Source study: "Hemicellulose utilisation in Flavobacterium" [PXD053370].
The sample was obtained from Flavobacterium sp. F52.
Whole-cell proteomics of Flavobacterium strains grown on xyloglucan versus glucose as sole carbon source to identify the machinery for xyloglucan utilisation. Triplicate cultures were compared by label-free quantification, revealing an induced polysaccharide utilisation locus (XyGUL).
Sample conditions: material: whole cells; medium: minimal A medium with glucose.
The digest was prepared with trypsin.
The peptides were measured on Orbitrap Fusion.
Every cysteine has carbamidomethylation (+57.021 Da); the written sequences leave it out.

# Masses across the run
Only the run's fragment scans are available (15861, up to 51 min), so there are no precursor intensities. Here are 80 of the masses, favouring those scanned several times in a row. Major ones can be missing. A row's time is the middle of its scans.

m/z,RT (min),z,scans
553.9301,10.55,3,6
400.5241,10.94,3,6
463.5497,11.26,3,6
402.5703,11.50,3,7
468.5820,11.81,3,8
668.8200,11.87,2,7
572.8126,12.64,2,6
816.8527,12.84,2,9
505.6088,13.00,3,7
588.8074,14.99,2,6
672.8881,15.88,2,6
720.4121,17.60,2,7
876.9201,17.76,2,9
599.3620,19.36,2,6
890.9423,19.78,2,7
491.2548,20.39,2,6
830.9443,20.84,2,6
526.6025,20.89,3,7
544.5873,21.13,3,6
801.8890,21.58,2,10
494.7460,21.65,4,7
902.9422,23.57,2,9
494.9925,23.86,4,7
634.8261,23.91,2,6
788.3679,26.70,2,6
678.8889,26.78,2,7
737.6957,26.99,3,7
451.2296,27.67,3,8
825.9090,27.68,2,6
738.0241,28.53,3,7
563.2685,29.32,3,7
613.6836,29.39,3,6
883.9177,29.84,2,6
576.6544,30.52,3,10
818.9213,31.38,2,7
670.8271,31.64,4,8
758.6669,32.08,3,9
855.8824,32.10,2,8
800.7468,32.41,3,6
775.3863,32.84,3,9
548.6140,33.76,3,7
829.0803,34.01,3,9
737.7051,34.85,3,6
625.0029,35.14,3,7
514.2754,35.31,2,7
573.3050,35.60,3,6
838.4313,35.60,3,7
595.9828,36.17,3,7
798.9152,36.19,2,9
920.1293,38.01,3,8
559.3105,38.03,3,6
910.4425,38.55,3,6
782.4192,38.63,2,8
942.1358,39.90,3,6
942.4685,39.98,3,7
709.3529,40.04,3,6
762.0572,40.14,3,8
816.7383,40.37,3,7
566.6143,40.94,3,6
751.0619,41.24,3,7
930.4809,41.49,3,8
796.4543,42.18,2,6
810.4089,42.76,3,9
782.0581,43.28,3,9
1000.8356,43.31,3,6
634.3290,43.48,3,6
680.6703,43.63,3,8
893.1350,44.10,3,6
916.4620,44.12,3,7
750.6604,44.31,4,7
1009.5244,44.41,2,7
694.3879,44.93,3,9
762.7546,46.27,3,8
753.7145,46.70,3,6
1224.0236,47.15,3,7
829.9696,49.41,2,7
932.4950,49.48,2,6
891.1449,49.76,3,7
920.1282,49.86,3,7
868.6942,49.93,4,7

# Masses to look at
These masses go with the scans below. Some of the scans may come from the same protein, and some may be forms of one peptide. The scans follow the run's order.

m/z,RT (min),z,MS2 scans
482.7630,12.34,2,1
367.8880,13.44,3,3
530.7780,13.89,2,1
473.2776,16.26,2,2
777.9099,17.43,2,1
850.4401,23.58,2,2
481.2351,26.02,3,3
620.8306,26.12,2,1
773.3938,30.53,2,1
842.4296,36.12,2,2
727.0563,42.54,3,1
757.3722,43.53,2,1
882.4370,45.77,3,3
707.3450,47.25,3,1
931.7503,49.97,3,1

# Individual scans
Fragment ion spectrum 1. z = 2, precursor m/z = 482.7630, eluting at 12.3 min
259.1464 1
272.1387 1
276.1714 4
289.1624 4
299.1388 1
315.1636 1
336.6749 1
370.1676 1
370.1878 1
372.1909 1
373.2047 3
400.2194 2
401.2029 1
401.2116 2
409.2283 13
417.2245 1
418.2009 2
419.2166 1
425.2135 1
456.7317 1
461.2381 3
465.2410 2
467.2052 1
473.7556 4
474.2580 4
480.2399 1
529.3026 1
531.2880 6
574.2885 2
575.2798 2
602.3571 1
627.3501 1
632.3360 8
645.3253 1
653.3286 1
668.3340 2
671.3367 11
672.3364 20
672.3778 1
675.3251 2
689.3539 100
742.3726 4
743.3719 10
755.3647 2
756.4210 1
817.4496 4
First choice: FKGTLENR (99%)
Fragment ions:
* 689.3539 = y(6)
* 672.3364 = y(6)-NH3
* 409.2283 = y(7)²⁺
* 671.3367 = y(6)-H2O
* 632.3360 = y(5)
* 531.2880 = y(4)
* 276.1714 = b(2)
* 474.2580 = precursor-NH3²⁺
* 289.1624 = y(2)
* 473.7556 = precursor-H2O²⁺
* 817.4496 = y(7)
* 418.2009 = y(3)
* 400.2194 = y(7)-H2O²⁺
* 259.1464 = b(2)-NH3
* 401.2029 = internal GTLE
* 336.6749 = y(6)-NH3²⁺
* 272.1387 = y(2)-NH3

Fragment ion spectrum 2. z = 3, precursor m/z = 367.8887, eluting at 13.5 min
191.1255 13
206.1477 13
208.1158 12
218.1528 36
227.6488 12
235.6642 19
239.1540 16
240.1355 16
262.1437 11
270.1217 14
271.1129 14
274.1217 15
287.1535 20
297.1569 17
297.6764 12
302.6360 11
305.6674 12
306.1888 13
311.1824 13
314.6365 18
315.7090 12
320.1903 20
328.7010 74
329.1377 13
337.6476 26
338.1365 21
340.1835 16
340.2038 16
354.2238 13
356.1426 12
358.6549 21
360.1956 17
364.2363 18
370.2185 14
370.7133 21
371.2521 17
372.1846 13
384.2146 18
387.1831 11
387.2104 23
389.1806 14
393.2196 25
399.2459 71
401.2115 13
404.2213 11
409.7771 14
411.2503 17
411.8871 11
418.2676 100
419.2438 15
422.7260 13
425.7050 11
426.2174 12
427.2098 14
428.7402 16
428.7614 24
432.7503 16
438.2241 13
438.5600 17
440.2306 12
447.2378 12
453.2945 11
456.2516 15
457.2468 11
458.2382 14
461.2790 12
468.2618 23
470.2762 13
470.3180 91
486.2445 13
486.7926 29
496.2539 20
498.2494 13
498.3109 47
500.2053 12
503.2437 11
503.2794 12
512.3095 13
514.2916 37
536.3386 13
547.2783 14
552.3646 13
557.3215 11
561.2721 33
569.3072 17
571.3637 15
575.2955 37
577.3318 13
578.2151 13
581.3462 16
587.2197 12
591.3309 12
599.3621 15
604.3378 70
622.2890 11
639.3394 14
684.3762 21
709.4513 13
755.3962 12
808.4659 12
First choice: RKNVWTVAK (90%)
Fragment ions:
* 418.2676 = y(4)
* 470.3180 = a(4)
* 399.2459 = b(3)
* 604.3378 = y(5)
* 498.3109 = b(4)
* 218.1528 = y(2)
* 393.2196 = b(6)²⁺
* 384.2146 = b(6)-H2O²⁺
* 371.2521 = a(3)

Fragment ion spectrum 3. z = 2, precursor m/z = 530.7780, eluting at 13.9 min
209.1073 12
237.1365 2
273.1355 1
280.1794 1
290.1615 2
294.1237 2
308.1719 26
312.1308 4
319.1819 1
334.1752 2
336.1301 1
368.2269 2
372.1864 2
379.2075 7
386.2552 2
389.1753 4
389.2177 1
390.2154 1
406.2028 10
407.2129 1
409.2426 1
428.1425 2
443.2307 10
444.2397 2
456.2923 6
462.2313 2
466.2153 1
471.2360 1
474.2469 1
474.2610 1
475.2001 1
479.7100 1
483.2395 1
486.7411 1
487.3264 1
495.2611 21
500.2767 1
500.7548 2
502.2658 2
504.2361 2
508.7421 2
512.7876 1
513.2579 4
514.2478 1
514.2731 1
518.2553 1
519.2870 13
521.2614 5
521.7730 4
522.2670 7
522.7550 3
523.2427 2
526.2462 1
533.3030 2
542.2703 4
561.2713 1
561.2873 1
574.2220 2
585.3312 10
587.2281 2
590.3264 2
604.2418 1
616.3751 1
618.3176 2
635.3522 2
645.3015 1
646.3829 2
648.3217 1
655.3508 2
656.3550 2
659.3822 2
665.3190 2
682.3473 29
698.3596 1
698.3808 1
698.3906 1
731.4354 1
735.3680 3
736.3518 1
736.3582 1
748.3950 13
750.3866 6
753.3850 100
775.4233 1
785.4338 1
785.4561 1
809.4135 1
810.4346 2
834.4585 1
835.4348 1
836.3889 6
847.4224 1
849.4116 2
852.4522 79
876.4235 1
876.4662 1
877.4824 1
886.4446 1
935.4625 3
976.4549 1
First choice: AHVAYISSGR (99%)
Fragment ions:
* 753.3850 = y(7)
* 852.4522 = y(8)
* 682.3473 = y(6)
* 308.1719 = b(3)
* 495.2611 = y(9)²⁺
* 519.2870 = y(5)
* 406.2028 = y(4)
* 522.2670 = precursor-NH3²⁺
* 379.2075 = b(4)
* 521.7730 = precursor-H2O²⁺
* 542.2703 = b(5)
* 389.1753 = y(4)-NH3
* 735.3680 = y(7)-H2O
* 290.1615 = b(3)-H2O
* 334.1752 = internal VAY
* 665.3190 = y(6)-NH3
* 502.2658 = y(5)-NH3
* 655.3508 = b(6)
* 736.3582 = y(7)-NH3
* 514.2731 = a(5)
* 280.1794 = a(3)
* 471.2360 = internal HVAY
* 886.4446 = b(9)
* 835.4348 = y(8)-NH3
* 486.7411 = y(9)-NH3²⁺
Apparently also in the isolation window: SSHYEAPIR, 2+, precursor 530.26. Ions: b(3) 312.1308, y(4) 456.2923, y(5) 585.3312, y(6) 748.3950

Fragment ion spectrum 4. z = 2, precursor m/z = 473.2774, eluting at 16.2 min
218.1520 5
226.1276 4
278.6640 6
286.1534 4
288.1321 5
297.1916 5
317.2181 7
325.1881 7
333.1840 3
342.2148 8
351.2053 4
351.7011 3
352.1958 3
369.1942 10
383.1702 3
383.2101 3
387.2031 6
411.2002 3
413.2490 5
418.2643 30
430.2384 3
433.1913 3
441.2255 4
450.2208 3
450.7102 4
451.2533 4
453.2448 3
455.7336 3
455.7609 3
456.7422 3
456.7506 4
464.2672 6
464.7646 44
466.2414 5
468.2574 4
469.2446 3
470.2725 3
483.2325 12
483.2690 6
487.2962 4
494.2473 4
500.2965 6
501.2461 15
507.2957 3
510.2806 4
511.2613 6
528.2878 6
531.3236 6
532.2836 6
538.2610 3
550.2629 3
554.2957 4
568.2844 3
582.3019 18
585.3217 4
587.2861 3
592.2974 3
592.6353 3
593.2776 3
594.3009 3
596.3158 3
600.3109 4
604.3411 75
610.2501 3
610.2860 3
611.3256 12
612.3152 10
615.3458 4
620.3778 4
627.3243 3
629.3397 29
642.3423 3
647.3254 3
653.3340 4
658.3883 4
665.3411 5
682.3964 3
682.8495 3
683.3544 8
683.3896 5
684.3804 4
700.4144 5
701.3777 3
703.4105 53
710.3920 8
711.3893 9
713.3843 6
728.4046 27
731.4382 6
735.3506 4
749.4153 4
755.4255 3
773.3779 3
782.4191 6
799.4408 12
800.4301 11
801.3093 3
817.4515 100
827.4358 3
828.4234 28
Against scan 2, this peptide measures about 156.10 Da lighter. The peaks in common include that scan's y(2), y(4) and y(5). Moved by the same mass: scan 2's b(4) to 342.2148 (b(3) here).
First choice: KNVWTVAK (99%)
Fragment ions:
* 817.4515 = y(7)
* 604.3411 = y(5)
* 703.4105 = y(6)
* 464.7646 = precursor-NH3²⁺
* 418.2643 = y(4)
* 629.3397 = b(5)
* 728.4046 = b(6)
* 501.2461 = internal NVWT
* 611.3256 = b(5)-H2O
* 799.4408 = b(7)
* 800.4301 = y(7)-NH3
* 612.3152 = b(5)-NH3
* 711.3893 = b(6)-NH3
* 710.3920 = b(6)-H2O
* 342.2148 = b(3)
* 325.1881 = b(3)-NH3
* 317.2181 = y(3)
* 464.2672 = precursor-H2O²⁺
* 387.2031 = internal VWT
* 511.2613 = b(4)-NH3
* 528.2878 = b(4)
* 500.2965 = a(4)
* 782.4191 = b(7)-NH3
* 218.1520 = y(2)
* 700.4144 = a(6)
* 288.1321 = internal WT
* 286.1534 = internal VW
* 510.2806 = b(4)-H2O

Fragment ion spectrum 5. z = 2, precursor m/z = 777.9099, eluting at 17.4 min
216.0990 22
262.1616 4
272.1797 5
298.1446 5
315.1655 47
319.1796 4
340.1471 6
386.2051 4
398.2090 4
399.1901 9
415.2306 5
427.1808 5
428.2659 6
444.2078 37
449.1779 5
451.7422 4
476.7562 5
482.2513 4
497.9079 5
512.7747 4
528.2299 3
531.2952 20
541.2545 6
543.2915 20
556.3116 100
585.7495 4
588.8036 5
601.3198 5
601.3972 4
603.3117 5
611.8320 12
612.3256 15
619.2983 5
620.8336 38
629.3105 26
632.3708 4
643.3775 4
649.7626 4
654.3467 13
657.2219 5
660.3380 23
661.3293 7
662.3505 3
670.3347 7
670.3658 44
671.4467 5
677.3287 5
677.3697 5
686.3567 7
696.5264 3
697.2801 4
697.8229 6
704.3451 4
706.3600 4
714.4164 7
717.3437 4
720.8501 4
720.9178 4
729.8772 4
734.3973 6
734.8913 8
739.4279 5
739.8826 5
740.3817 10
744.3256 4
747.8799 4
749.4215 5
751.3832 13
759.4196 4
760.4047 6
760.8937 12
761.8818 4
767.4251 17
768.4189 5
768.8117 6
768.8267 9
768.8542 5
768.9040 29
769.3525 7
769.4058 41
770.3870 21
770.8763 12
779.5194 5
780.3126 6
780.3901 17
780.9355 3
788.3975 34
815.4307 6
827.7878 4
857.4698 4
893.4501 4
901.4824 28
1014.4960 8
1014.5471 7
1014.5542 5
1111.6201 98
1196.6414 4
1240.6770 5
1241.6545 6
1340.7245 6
First choice: SQVEPILQENKNR (99%)
Fragment ions:
* 556.3116 = y(9)²⁺
* 1111.6201 = y(9)
* 315.1655 = b(3)
* 670.3658 = y(11)²⁺
* 769.4058 = precursor-NH3²⁺
* 620.8336 = y(10)²⁺
* 444.2078 = b(4)
* 788.3975 = y(6)
* 768.9040 = precursor-H2O²⁺
* 901.4824 = y(7)
* 660.3380 = y(5)
* 216.0990 = b(2)
* 770.3870 = y(6)-H2O
* 531.2952 = y(4)
* 767.4251 = b(7)
* 612.3256 = y(10)-NH3²⁺
* 654.3467 = b(6)
* 611.8320 = y(10)-H2O²⁺
* 541.2545 = b(5)
* 734.3973 = y(12)²⁺
* 1240.6770 = y(10)
* 1014.5542 = y(8)
* 427.1808 = b(4)-NH3
* 739.4279 = a(7)
* 749.4215 = b(7)-H2O

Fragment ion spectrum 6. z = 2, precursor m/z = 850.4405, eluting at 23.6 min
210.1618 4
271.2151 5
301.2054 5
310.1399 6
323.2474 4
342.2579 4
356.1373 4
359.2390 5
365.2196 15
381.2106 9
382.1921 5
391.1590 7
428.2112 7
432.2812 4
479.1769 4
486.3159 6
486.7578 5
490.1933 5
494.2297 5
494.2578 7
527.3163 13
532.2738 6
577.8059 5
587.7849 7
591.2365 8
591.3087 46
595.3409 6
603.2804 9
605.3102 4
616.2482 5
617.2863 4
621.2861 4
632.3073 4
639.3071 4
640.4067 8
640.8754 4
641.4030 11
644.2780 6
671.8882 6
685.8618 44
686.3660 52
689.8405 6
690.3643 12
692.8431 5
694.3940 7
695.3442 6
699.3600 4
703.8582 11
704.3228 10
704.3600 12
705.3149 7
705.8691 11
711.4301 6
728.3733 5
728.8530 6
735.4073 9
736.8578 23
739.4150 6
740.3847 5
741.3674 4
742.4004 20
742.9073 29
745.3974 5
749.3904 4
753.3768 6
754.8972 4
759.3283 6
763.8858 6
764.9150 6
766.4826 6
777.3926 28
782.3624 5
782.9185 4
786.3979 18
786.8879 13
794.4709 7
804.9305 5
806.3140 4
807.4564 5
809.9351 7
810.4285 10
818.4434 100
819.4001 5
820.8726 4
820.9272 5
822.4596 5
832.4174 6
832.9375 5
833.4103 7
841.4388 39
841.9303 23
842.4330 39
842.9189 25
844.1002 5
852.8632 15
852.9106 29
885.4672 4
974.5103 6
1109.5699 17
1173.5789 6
First choice: KVLADLAM[+15.9949]NHPEAFK (99%)
Fragment ions:
* 818.4434 = precursor-CH4SO²⁺
* 591.3087 = y(5)
* 842.4330 = precursor-NH3²⁺ 13C
* 841.4388 = precursor-H2O²⁺
* 777.3926 = b(14)²⁺
* 841.9303 = precursor-NH3²⁺
* 736.8578 = y(13)²⁺
* 786.3979 = y(14)²⁺
* 1109.5699 = b(10)
* 365.2196 = y(3)
* 527.3163 = b(5)
* 704.3600 = b(13)²⁺ 13C
* 703.8582 = b(13)²⁺
* 640.4067 = b(6)
* 494.2578 = y(4)
* 794.4709 = b(8)-CH4SO
* 695.3442 = b(13)-NH3²⁺
* 711.4301 = b(7)
* 1173.5789 = y(10)
* 728.3733 = y(6)
* 486.7578 = b(9)²⁺
* 210.1618 = b(2)-H2O
* 323.2474 = b(3)-H2O

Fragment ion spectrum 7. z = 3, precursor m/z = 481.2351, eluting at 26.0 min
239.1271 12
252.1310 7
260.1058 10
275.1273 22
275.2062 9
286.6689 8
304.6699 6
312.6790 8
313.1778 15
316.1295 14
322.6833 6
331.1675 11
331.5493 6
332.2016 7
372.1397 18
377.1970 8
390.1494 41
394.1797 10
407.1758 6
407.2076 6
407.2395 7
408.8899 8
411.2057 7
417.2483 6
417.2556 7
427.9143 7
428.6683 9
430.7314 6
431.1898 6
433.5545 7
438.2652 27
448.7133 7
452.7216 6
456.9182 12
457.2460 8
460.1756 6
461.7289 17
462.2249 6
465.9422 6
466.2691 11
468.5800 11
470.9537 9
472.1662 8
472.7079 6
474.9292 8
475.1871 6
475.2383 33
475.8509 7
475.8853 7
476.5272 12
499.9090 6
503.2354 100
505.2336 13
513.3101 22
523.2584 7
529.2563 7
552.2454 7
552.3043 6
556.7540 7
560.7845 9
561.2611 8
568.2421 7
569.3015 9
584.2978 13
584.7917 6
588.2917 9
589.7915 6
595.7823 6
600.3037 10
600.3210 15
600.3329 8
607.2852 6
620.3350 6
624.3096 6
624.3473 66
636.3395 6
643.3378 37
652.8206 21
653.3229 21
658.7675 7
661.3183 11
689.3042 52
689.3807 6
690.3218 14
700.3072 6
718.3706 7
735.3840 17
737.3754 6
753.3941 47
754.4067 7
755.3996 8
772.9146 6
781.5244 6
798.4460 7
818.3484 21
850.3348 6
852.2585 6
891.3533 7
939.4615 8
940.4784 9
First choice: HHDIWEWYKK (99%)
Fragment ions:
* 503.2354 = b(4)
* 624.3473 = y(4)
* 689.3042 = b(5)
* 753.3941 = y(5)
* 390.1494 = b(3)
* 475.2383 = precursor-H2O³⁺
* 438.2652 = y(3)
* 275.1273 = b(2)
* 653.3229 = y(9)²⁺ 13C
* 818.3484 = b(6)
* 652.8206 = y(9)²⁺
* 372.1397 = b(3)-H2O
* 461.7289 = y(6)-NH3²⁺
* 735.3840 = y(5)-H2O
* 316.1295 = internal WE
* 584.2978 = y(8)²⁺
* 661.3183 = a(5)
* 275.2062 = y(2)
* 377.1970 = y(5)²⁺
* 939.4615 = y(6)
* 312.6790 = y(4)²⁺
* 607.2852 = internal EWYK

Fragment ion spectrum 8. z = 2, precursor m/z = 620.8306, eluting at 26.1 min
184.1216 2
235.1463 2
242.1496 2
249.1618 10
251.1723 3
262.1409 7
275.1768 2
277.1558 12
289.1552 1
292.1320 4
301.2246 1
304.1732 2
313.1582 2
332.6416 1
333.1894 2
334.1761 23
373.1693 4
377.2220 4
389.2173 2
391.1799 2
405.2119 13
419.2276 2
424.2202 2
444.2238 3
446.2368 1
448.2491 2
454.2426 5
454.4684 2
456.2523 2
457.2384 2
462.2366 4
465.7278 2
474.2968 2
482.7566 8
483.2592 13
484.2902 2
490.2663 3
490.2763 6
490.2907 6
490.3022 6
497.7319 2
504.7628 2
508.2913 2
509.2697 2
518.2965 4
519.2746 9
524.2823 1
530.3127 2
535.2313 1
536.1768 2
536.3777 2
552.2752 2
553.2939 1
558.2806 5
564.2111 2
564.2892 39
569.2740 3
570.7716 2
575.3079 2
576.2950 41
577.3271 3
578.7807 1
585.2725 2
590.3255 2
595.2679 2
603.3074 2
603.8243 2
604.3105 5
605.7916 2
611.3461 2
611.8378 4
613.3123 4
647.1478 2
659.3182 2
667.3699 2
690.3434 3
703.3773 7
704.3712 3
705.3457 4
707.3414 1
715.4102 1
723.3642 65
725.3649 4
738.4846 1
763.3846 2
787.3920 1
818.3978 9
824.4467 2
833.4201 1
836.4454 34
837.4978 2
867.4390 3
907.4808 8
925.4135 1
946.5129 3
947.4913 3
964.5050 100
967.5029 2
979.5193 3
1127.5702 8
First choice: LYGALFGKEDK (99%)
Fragment ions:
* 964.5050 = y(9)
* 723.3642 = y(6)
* 576.2950 = y(5)
* 564.2892 = y(10)²⁺
* 836.4454 = y(7)
* 334.1761 = b(3)
* 405.2119 = b(4)
* 277.1558 = b(2)
* 249.1618 = a(2)
* 519.2746 = y(4)
* 1127.5702 = y(10)
* 482.7566 = y(9)²⁺
* 907.4808 = y(8)
* 262.1409 = y(2)
* 490.3022 = a(5)
* 454.2426 = y(8)²⁺
* 558.2806 = y(5)-H2O
* 373.1693 = y(3)-H2O
* 518.2965 = b(5)
* 705.3457 = y(6)-H2O
* 979.5193 = b(9)
* 490.2663 = b(9)²⁺
* 947.4913 = y(9)-NH3
* 704.3712 = b(7)-H2O
* 333.1894 = internal FGK
* 391.1799 = y(3)
* 242.1496 = internal GAL
* 389.2173 = internal GALF

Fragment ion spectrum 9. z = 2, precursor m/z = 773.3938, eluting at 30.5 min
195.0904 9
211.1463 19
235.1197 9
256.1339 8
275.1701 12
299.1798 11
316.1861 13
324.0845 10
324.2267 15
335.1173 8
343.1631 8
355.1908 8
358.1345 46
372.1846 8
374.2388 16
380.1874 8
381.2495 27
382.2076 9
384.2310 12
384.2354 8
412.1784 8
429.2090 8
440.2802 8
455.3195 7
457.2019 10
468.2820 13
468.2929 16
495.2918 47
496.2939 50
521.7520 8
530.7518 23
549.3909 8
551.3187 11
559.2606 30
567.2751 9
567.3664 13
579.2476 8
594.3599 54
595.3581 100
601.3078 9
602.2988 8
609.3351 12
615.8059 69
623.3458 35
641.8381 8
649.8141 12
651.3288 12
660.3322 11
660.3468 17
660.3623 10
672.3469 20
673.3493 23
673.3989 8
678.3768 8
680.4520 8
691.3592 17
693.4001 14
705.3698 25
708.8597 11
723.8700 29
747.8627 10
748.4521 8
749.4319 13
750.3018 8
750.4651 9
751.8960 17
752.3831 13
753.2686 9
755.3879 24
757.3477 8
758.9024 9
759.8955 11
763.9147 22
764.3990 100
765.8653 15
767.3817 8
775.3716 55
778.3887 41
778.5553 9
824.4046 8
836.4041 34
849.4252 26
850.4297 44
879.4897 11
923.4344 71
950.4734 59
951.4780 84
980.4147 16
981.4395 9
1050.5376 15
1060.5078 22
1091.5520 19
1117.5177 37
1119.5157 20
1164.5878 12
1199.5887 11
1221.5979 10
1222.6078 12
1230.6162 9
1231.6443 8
First choice: TTILGHSMGGMLATR (99%)
Fragment ions:
* 595.3581 = a(6)
* 764.3990 = precursor-H2O²⁺
* 923.4344 = y(9)
* 615.8059 = y(12)²⁺
* 1117.5177 = y(11)
* 623.3458 = b(6)
* 836.4041 = y(8)
* 559.2606 = y(11)²⁺
* 705.3698 = y(7)
* 530.7518 = y(10)²⁺
* 1060.5078 = y(10)
* 672.3469 = y(13)²⁺
* 468.2820 = b(5)-H2O
* 316.1861 = b(3)
* 1199.5887 = b(12)
* 1230.6162 = y(12)
* 521.7520 = y(10)-H2O²⁺

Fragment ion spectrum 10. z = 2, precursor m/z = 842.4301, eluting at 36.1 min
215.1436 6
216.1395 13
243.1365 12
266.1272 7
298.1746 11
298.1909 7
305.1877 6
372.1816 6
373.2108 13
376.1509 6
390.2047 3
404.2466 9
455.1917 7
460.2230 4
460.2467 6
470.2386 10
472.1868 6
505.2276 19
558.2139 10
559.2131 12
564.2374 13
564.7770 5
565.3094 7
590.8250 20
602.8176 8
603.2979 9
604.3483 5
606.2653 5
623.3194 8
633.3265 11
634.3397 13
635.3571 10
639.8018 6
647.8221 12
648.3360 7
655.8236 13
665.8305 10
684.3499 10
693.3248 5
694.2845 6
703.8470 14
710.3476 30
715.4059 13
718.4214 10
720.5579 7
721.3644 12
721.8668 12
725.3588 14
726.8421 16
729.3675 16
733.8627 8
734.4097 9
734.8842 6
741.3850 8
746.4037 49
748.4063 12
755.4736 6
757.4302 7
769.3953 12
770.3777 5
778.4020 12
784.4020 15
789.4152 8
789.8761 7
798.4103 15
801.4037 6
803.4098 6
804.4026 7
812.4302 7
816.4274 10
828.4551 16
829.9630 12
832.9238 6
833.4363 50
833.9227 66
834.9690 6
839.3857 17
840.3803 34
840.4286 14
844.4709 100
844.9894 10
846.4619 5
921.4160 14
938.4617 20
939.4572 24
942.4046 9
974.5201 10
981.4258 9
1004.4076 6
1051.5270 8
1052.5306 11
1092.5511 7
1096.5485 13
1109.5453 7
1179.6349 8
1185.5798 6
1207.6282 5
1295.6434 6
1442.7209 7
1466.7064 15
First choice: ELFDKIVESYNQAK (99%)
Fragment ions:
* 833.9227 = precursor-NH3²⁺
* 833.4363 = precursor-H2O²⁺
* 746.4037 = b(6)
* 710.3476 = y(6)
* 938.4617 = y(8)
* 505.2276 = b(4)
* 839.3857 = y(7)
* 729.3675 = b(6)-NH3
* 828.4551 = b(7)-NH3
* 1466.7064 = b(12)
* 921.4160 = y(8)-NH3
* 725.3588 = b(12)-NH3²⁺
* 721.8668 = y(12)²⁺ 13C
* 721.3644 = y(12)²⁺
* 769.3953 = b(13)²⁺
* 243.1365 = b(2)
* 633.3265 = b(5)
* 974.5201 = b(8)
* 1179.6349 = y(10)
* 623.3194 = y(5)
* 733.8627 = b(12)²⁺
* 1051.5270 = y(9)
* 460.2467 = y(4)
* 693.3248 = y(6)-NH3
* 390.2047 = b(3)

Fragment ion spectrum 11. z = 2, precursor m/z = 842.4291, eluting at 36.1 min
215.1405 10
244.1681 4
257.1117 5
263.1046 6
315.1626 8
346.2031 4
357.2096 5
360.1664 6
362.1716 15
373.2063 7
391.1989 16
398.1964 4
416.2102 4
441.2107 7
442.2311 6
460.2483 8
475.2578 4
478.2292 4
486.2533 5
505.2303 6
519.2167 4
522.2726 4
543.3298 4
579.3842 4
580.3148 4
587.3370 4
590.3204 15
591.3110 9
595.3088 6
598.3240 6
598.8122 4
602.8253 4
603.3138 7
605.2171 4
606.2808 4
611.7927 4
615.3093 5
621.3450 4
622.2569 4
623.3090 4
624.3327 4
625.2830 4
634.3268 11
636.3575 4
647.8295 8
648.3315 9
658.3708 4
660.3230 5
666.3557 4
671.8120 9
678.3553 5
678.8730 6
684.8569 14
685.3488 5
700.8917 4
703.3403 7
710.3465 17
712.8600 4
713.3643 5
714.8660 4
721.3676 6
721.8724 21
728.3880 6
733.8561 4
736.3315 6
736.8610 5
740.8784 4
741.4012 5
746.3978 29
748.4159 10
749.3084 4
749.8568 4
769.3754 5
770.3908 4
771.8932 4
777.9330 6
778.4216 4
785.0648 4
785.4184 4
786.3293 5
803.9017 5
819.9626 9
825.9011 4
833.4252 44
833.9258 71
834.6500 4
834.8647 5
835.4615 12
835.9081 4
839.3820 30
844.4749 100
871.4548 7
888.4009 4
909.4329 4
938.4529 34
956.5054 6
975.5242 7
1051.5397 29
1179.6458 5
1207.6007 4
The same precursor as scan 10 and at about the same time. Recurring here: scan 10's y(4), y(5), y(6), y(7), y(8), y(9), y(10) and y(12)²⁺.
First choice: ELFDKIVESYNQAK (99%)
Fragment ions:
* 833.9258 = precursor-NH3²⁺
* 833.4252 = precursor-H2O²⁺
* 938.4529 = y(8)
* 839.3820 = y(7)
* 1051.5397 = y(9)
* 746.3978 = b(6)
* 710.3465 = y(6)
* 590.3204 = y(10)²⁺
* 215.1405 = a(2)
* 648.3315 = y(11)²⁺ 13C
* 460.2483 = y(4)
* 647.8295 = y(11)²⁺
* 956.5054 = b(8)-H2O
* 505.2303 = b(4)
* 721.3676 = y(12)²⁺
* 728.3880 = b(6)-H2O
* 713.3643 = y(12)-NH3²⁺ 13C
* 615.3093 = b(5)-H2O
* 357.2096 = internal DKI
* 1179.6458 = y(10)
* 769.3754 = b(13)²⁺
* 623.3090 = y(5)
* 346.2031 = y(3)
* 1207.6007 = b(10)-NH3
* 712.8600 = y(12)-NH3²⁺
* 522.2726 = b(9)-H2O²⁺
* 606.2808 = y(5)-NH3
* 733.8561 = b(12)²⁺

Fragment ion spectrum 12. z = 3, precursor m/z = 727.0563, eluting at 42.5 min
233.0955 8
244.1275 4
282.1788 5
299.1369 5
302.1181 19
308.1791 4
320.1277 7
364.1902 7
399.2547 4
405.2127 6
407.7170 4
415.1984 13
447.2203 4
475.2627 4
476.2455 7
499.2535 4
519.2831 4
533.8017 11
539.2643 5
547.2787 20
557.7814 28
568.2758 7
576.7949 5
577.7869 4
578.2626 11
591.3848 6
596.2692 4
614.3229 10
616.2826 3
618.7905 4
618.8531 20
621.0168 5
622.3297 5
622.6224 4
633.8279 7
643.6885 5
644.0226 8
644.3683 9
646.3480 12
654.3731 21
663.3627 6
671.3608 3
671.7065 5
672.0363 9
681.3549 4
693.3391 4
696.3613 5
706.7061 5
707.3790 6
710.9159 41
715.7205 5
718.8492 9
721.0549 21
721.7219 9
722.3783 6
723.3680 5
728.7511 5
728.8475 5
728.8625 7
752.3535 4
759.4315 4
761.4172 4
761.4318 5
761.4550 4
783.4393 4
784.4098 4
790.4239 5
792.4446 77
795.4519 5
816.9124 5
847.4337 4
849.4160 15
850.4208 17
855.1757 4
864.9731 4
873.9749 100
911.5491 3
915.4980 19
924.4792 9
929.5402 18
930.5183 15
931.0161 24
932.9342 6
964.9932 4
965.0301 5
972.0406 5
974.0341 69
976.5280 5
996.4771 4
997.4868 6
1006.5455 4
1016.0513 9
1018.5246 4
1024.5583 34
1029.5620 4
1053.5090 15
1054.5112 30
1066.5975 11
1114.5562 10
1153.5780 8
First choice: MTSLYYLAGLHGLLVAGTGNK (50%) / MTSLYYLAGIHGLLVAGTGNK (50%)
Fragment ions for the leading candidate:
* 873.9749 = y(17)²⁺
* 792.4446 = y(16)²⁺
* 974.0341 = y(19)²⁺
* 710.9159 = y(15)²⁺
* 1024.5583 = y(20)²⁺
* 931.0161 = y(18)²⁺ 13C
* 721.0549 = precursor-H2O³⁺
* 654.3731 = y(14)²⁺
* 618.8531 = y(13)²⁺
* 547.2787 = y(6)
* 302.1181 = b(3)-H2O
* 929.5402 = y(10)
* 930.5183 = y(18)²⁺
* 415.1984 = b(4)-H2O
* 646.3480 = y(7)
* 533.8017 = y(11)²⁺
* 578.2626 = b(5)-H2O
* 1066.5975 = y(11)
* 1016.0513 = y(20)-NH3²⁺
* 233.0955 = b(2)
* 476.2455 = y(5)
* 320.1277 = b(3)
* 568.2758 = a(5)
* 405.2127 = internal YLAG
* 965.0301 = y(19)-H2O²⁺
* 759.4315 = y(8)
* 244.1275 = y(2)-NH3
* 864.9731 = y(17)-H2O²⁺
* 596.2692 = b(5)
* 783.4393 = y(16)-H2O²⁺

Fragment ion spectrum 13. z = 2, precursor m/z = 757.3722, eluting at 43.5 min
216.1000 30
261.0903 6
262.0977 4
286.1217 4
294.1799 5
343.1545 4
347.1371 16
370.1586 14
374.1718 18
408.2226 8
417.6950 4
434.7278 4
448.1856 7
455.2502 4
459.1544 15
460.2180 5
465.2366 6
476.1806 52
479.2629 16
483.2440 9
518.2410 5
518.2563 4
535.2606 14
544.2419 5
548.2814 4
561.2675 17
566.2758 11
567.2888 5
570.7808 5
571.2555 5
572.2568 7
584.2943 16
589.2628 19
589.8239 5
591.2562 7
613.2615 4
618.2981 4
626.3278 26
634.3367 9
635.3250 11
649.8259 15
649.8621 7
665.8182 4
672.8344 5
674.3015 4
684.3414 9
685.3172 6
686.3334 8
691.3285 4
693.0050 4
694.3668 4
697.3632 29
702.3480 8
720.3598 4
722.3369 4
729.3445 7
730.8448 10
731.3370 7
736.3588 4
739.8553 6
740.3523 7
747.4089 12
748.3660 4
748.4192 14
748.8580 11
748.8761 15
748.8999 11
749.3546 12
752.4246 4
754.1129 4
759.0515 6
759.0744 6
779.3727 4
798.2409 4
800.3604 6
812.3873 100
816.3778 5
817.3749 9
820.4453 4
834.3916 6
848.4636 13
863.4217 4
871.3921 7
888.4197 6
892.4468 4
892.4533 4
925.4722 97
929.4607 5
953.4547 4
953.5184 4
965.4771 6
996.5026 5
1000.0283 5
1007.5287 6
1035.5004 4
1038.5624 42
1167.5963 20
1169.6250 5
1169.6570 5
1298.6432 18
First choice: SQMELLDAFANFK (99%)
Fragment ions:
* 812.3873 = y(7)
* 925.4722 = y(8)
* 476.1806 = b(4)
* 1038.5624 = y(9)
* 216.1000 = b(2)
* 697.3632 = y(6)
* 626.3278 = y(5)
* 1167.5963 = y(10)
* 589.2628 = b(5)
* 1298.6432 = y(11)
* 374.1718 = internal MEL
* 561.2675 = a(5)
* 479.2629 = y(4)
* 347.1371 = b(3)
* 459.1544 = b(4)-NH3
* 649.8259 = y(11)²⁺
* 749.3546 = precursor-NH3²⁺ 13C
* 748.8580 = precursor-NH3²⁺
* 817.3749 = b(7)
* 684.3414 = b(6)-H2O
* 702.3480 = b(6)
* 408.2226 = y(3)
* 448.1856 = a(4)
* 871.3921 = b(8)-NH3
* 685.3172 = b(6)-NH3
* 888.4197 = b(8)
* 261.0903 = internal ME
* 800.3604 = b(7)-NH3
* 294.1799 = y(2)
* 571.2555 = b(5)-H2O
* 748.3660 = precursor-H2O²⁺

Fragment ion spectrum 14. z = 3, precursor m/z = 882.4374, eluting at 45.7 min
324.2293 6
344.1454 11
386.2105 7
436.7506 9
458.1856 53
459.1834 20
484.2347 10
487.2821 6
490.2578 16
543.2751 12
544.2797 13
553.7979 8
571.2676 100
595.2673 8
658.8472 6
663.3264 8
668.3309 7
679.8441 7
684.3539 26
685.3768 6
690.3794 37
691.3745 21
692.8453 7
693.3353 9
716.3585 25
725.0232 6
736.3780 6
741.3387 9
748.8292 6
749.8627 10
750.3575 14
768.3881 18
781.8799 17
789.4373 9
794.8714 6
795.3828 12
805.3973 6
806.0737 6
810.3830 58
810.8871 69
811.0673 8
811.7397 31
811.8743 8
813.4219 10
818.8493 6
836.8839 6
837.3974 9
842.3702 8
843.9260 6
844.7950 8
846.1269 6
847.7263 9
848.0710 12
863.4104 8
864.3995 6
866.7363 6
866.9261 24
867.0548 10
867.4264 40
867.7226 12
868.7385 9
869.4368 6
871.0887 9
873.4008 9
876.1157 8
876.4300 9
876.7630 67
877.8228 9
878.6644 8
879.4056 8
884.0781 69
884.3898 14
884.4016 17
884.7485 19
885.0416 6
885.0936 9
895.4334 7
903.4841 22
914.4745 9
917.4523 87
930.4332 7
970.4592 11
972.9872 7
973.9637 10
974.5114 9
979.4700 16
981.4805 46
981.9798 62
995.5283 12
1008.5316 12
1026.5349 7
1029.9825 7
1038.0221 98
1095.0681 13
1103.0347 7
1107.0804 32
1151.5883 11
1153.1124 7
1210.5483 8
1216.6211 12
First choice: DVENILQTLGMDLTDDSIKGTPNR (99%)
Fragment ions:
* 571.2676 = b(5)
* 1038.0221 = y(19)²⁺
* 917.4523 = y(17)²⁺
* 810.8871 = y(15)²⁺ 13C
* 876.7630 = precursor-NH3³⁺
* 981.9798 = y(18)²⁺ 13C
* 810.3830 = y(15)²⁺
* 458.1856 = b(4)
* 981.4805 = y(18)²⁺
* 867.4264 = y(16)²⁺ 13C
* 684.3539 = b(6)
* 716.3585 = y(13)²⁺
* 866.9261 = y(16)²⁺
* 781.8799 = y(14)²⁺
* 544.2797 = y(5)
* 795.3828 = b(7)-NH3
* 543.2751 = y(10)-NH3²⁺
* 1008.5316 = b(9)-H2O
* 1151.5883 = y(21)²⁺
* 344.1454 = b(3)
* 436.7506 = y(8)²⁺
* 876.4300 = precursor-H2O³⁺
* 972.9872 = y(18)-NH3²⁺
* 1026.5349 = b(9)
* 386.2105 = y(3)
* 658.8472 = y(12)²⁺

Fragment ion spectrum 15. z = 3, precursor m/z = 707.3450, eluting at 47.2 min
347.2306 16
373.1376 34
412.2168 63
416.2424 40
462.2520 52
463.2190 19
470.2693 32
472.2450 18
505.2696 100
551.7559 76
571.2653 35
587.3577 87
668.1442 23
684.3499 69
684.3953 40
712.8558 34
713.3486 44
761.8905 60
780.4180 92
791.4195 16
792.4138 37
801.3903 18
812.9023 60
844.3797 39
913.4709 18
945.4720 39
First choice: DVENILQTLGMDLTDDSIK (90%)
Fragment ions:
* 684.3499 = b(6)
* 462.2520 = y(4)
* 571.2653 = b(5)
* 913.4709 = b(8)
* 347.2306 = y(3)
* 791.4195 = y(7)

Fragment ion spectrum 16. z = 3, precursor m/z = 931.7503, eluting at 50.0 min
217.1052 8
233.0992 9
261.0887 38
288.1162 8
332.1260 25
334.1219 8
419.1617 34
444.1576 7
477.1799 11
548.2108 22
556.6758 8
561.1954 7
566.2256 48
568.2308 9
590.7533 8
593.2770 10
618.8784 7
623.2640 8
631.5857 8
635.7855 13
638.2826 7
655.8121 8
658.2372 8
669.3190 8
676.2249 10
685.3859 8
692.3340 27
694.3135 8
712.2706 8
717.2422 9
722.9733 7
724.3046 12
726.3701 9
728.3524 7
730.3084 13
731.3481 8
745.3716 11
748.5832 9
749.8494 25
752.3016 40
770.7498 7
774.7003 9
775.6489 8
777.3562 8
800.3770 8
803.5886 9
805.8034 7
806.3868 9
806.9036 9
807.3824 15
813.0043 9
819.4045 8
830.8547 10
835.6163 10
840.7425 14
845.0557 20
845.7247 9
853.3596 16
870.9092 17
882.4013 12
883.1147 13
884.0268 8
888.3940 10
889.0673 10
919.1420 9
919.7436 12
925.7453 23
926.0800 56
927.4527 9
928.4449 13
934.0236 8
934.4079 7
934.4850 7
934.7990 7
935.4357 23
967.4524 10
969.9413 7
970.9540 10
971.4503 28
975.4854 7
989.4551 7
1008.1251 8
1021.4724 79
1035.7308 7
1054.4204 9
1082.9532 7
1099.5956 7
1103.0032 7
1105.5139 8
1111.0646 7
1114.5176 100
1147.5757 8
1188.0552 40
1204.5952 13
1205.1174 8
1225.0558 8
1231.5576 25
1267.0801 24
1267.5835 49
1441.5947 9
First choice: MEASFWTAEEIDLHQDLTDWNNK (99%)
Fragment ions:
* 1114.5176 = y(18)²⁺
* 1021.4724 = y(17)²⁺
* 926.0800 = precursor-NH3³⁺
* 1267.5835 = y(21)²⁺ 13C
* 566.2256 = b(5)
* 752.3016 = b(6)
* 1188.0552 = y(19)²⁺
* 261.0887 = b(2)
* 419.1617 = b(4)
* 692.3340 = y(11)²⁺
* 332.1260 = b(3)
* 1231.5576 = y(20)²⁺
* 749.8494 = y(12)²⁺
* 1267.0801 = y(21)²⁺
* 925.7453 = precursor-H2O³⁺
* 935.4357 = y(15)²⁺
* 548.2108 = b(5)-H2O
* 845.0557 = y(21)³⁺
* 870.9092 = y(14)²⁺
* 853.3596 = b(7)
* 635.7855 = y(10)²⁺
* 724.3046 = a(6)
* 970.9540 = y(16)²⁺
* 830.8547 = b(14)²⁺
* 806.3868 = y(13)²⁺
* 233.0992 = a(2)
* 288.1162 = internal EAS
* 777.3562 = y(6)
* 1105.5139 = y(18)-H2O²⁺

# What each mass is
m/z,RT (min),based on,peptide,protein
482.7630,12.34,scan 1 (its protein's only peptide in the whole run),FKGTLENR,Putative outer membrane protein (A0A444W2V5) (rests on one peptide)
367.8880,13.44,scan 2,RKNVWTVAK,rplT
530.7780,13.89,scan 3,AHVAYISSGR,folE
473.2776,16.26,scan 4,KNVWTVAK,rplT
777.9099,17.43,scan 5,SQVEPILQENKNR,ribonucleoside-diphosphate reductase (A0A1G5K716)
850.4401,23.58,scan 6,KVLADLAM[+15.9949]NHPEAFK,rplT
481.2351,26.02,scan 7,HHDIWEWYKK,ribonucleoside-diphosphate reductase (A0A1G5K716)
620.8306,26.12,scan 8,LYGALFGKEDK,Iron complex transport system substrate-binding protein (A0ABY0M0V8)
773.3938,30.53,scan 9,TTILGHSMGGMLATR,a variant or close relative of Alpha/beta hydrolase (A0A444VU15)
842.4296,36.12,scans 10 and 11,ELFDKIVESYNQAK,Iron complex transport system substrate-binding protein (A0ABY0M0V8)
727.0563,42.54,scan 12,MTSLYYLAGLHGLLVAGTGNK (I or L uncertain),NH(3)-dependent NAD(+) synthetase (A0ABY0M3Q4)
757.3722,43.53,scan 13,SQMELLDAFANFK,-
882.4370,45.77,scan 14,DVENILQTLGMDLTDDSIKGTPNR,folE
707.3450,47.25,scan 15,DVENILQTLGMDLTDDSIK,folE
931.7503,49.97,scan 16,MEASFWTAEEIDLHQDLTDWNNK,ribonucleoside-diphosphate reductase (A0A1G5K716)

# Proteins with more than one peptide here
- Scans 2, 4 and 6: 3 peptides of Large ribosomal subunit protein bL20 (rplT, A0AA94F3Z9, Flavobacterium columnare). These scans cover residues 28-36 and 93-107 of its 114 residues.
- Scans 3, 14 and 15: 3 peptides of GTP cyclohydrolase 1 (folE, A0AAC9D0S5, Flavobacterium anhuiense). These scans cover residues 43-66 and 122-131 of its 223 residues.
- Scans 5, 7 and 16: 3 peptides of ribonucleoside-diphosphate reductase (nrdB_1, A0A1G5K716, Flavobacterium anhuiense). These scans cover residues 2-14 and 22-54 of its 325 residues.
- Scans 8, 10 and 11: 2 peptides of Iron complex transport system substrate-binding protein (SAMN02927916_3866, A0ABY0M0V8, Flavobacterium anhuiense). These scans cover residues 203-213 and 216-229 of its 380 residues.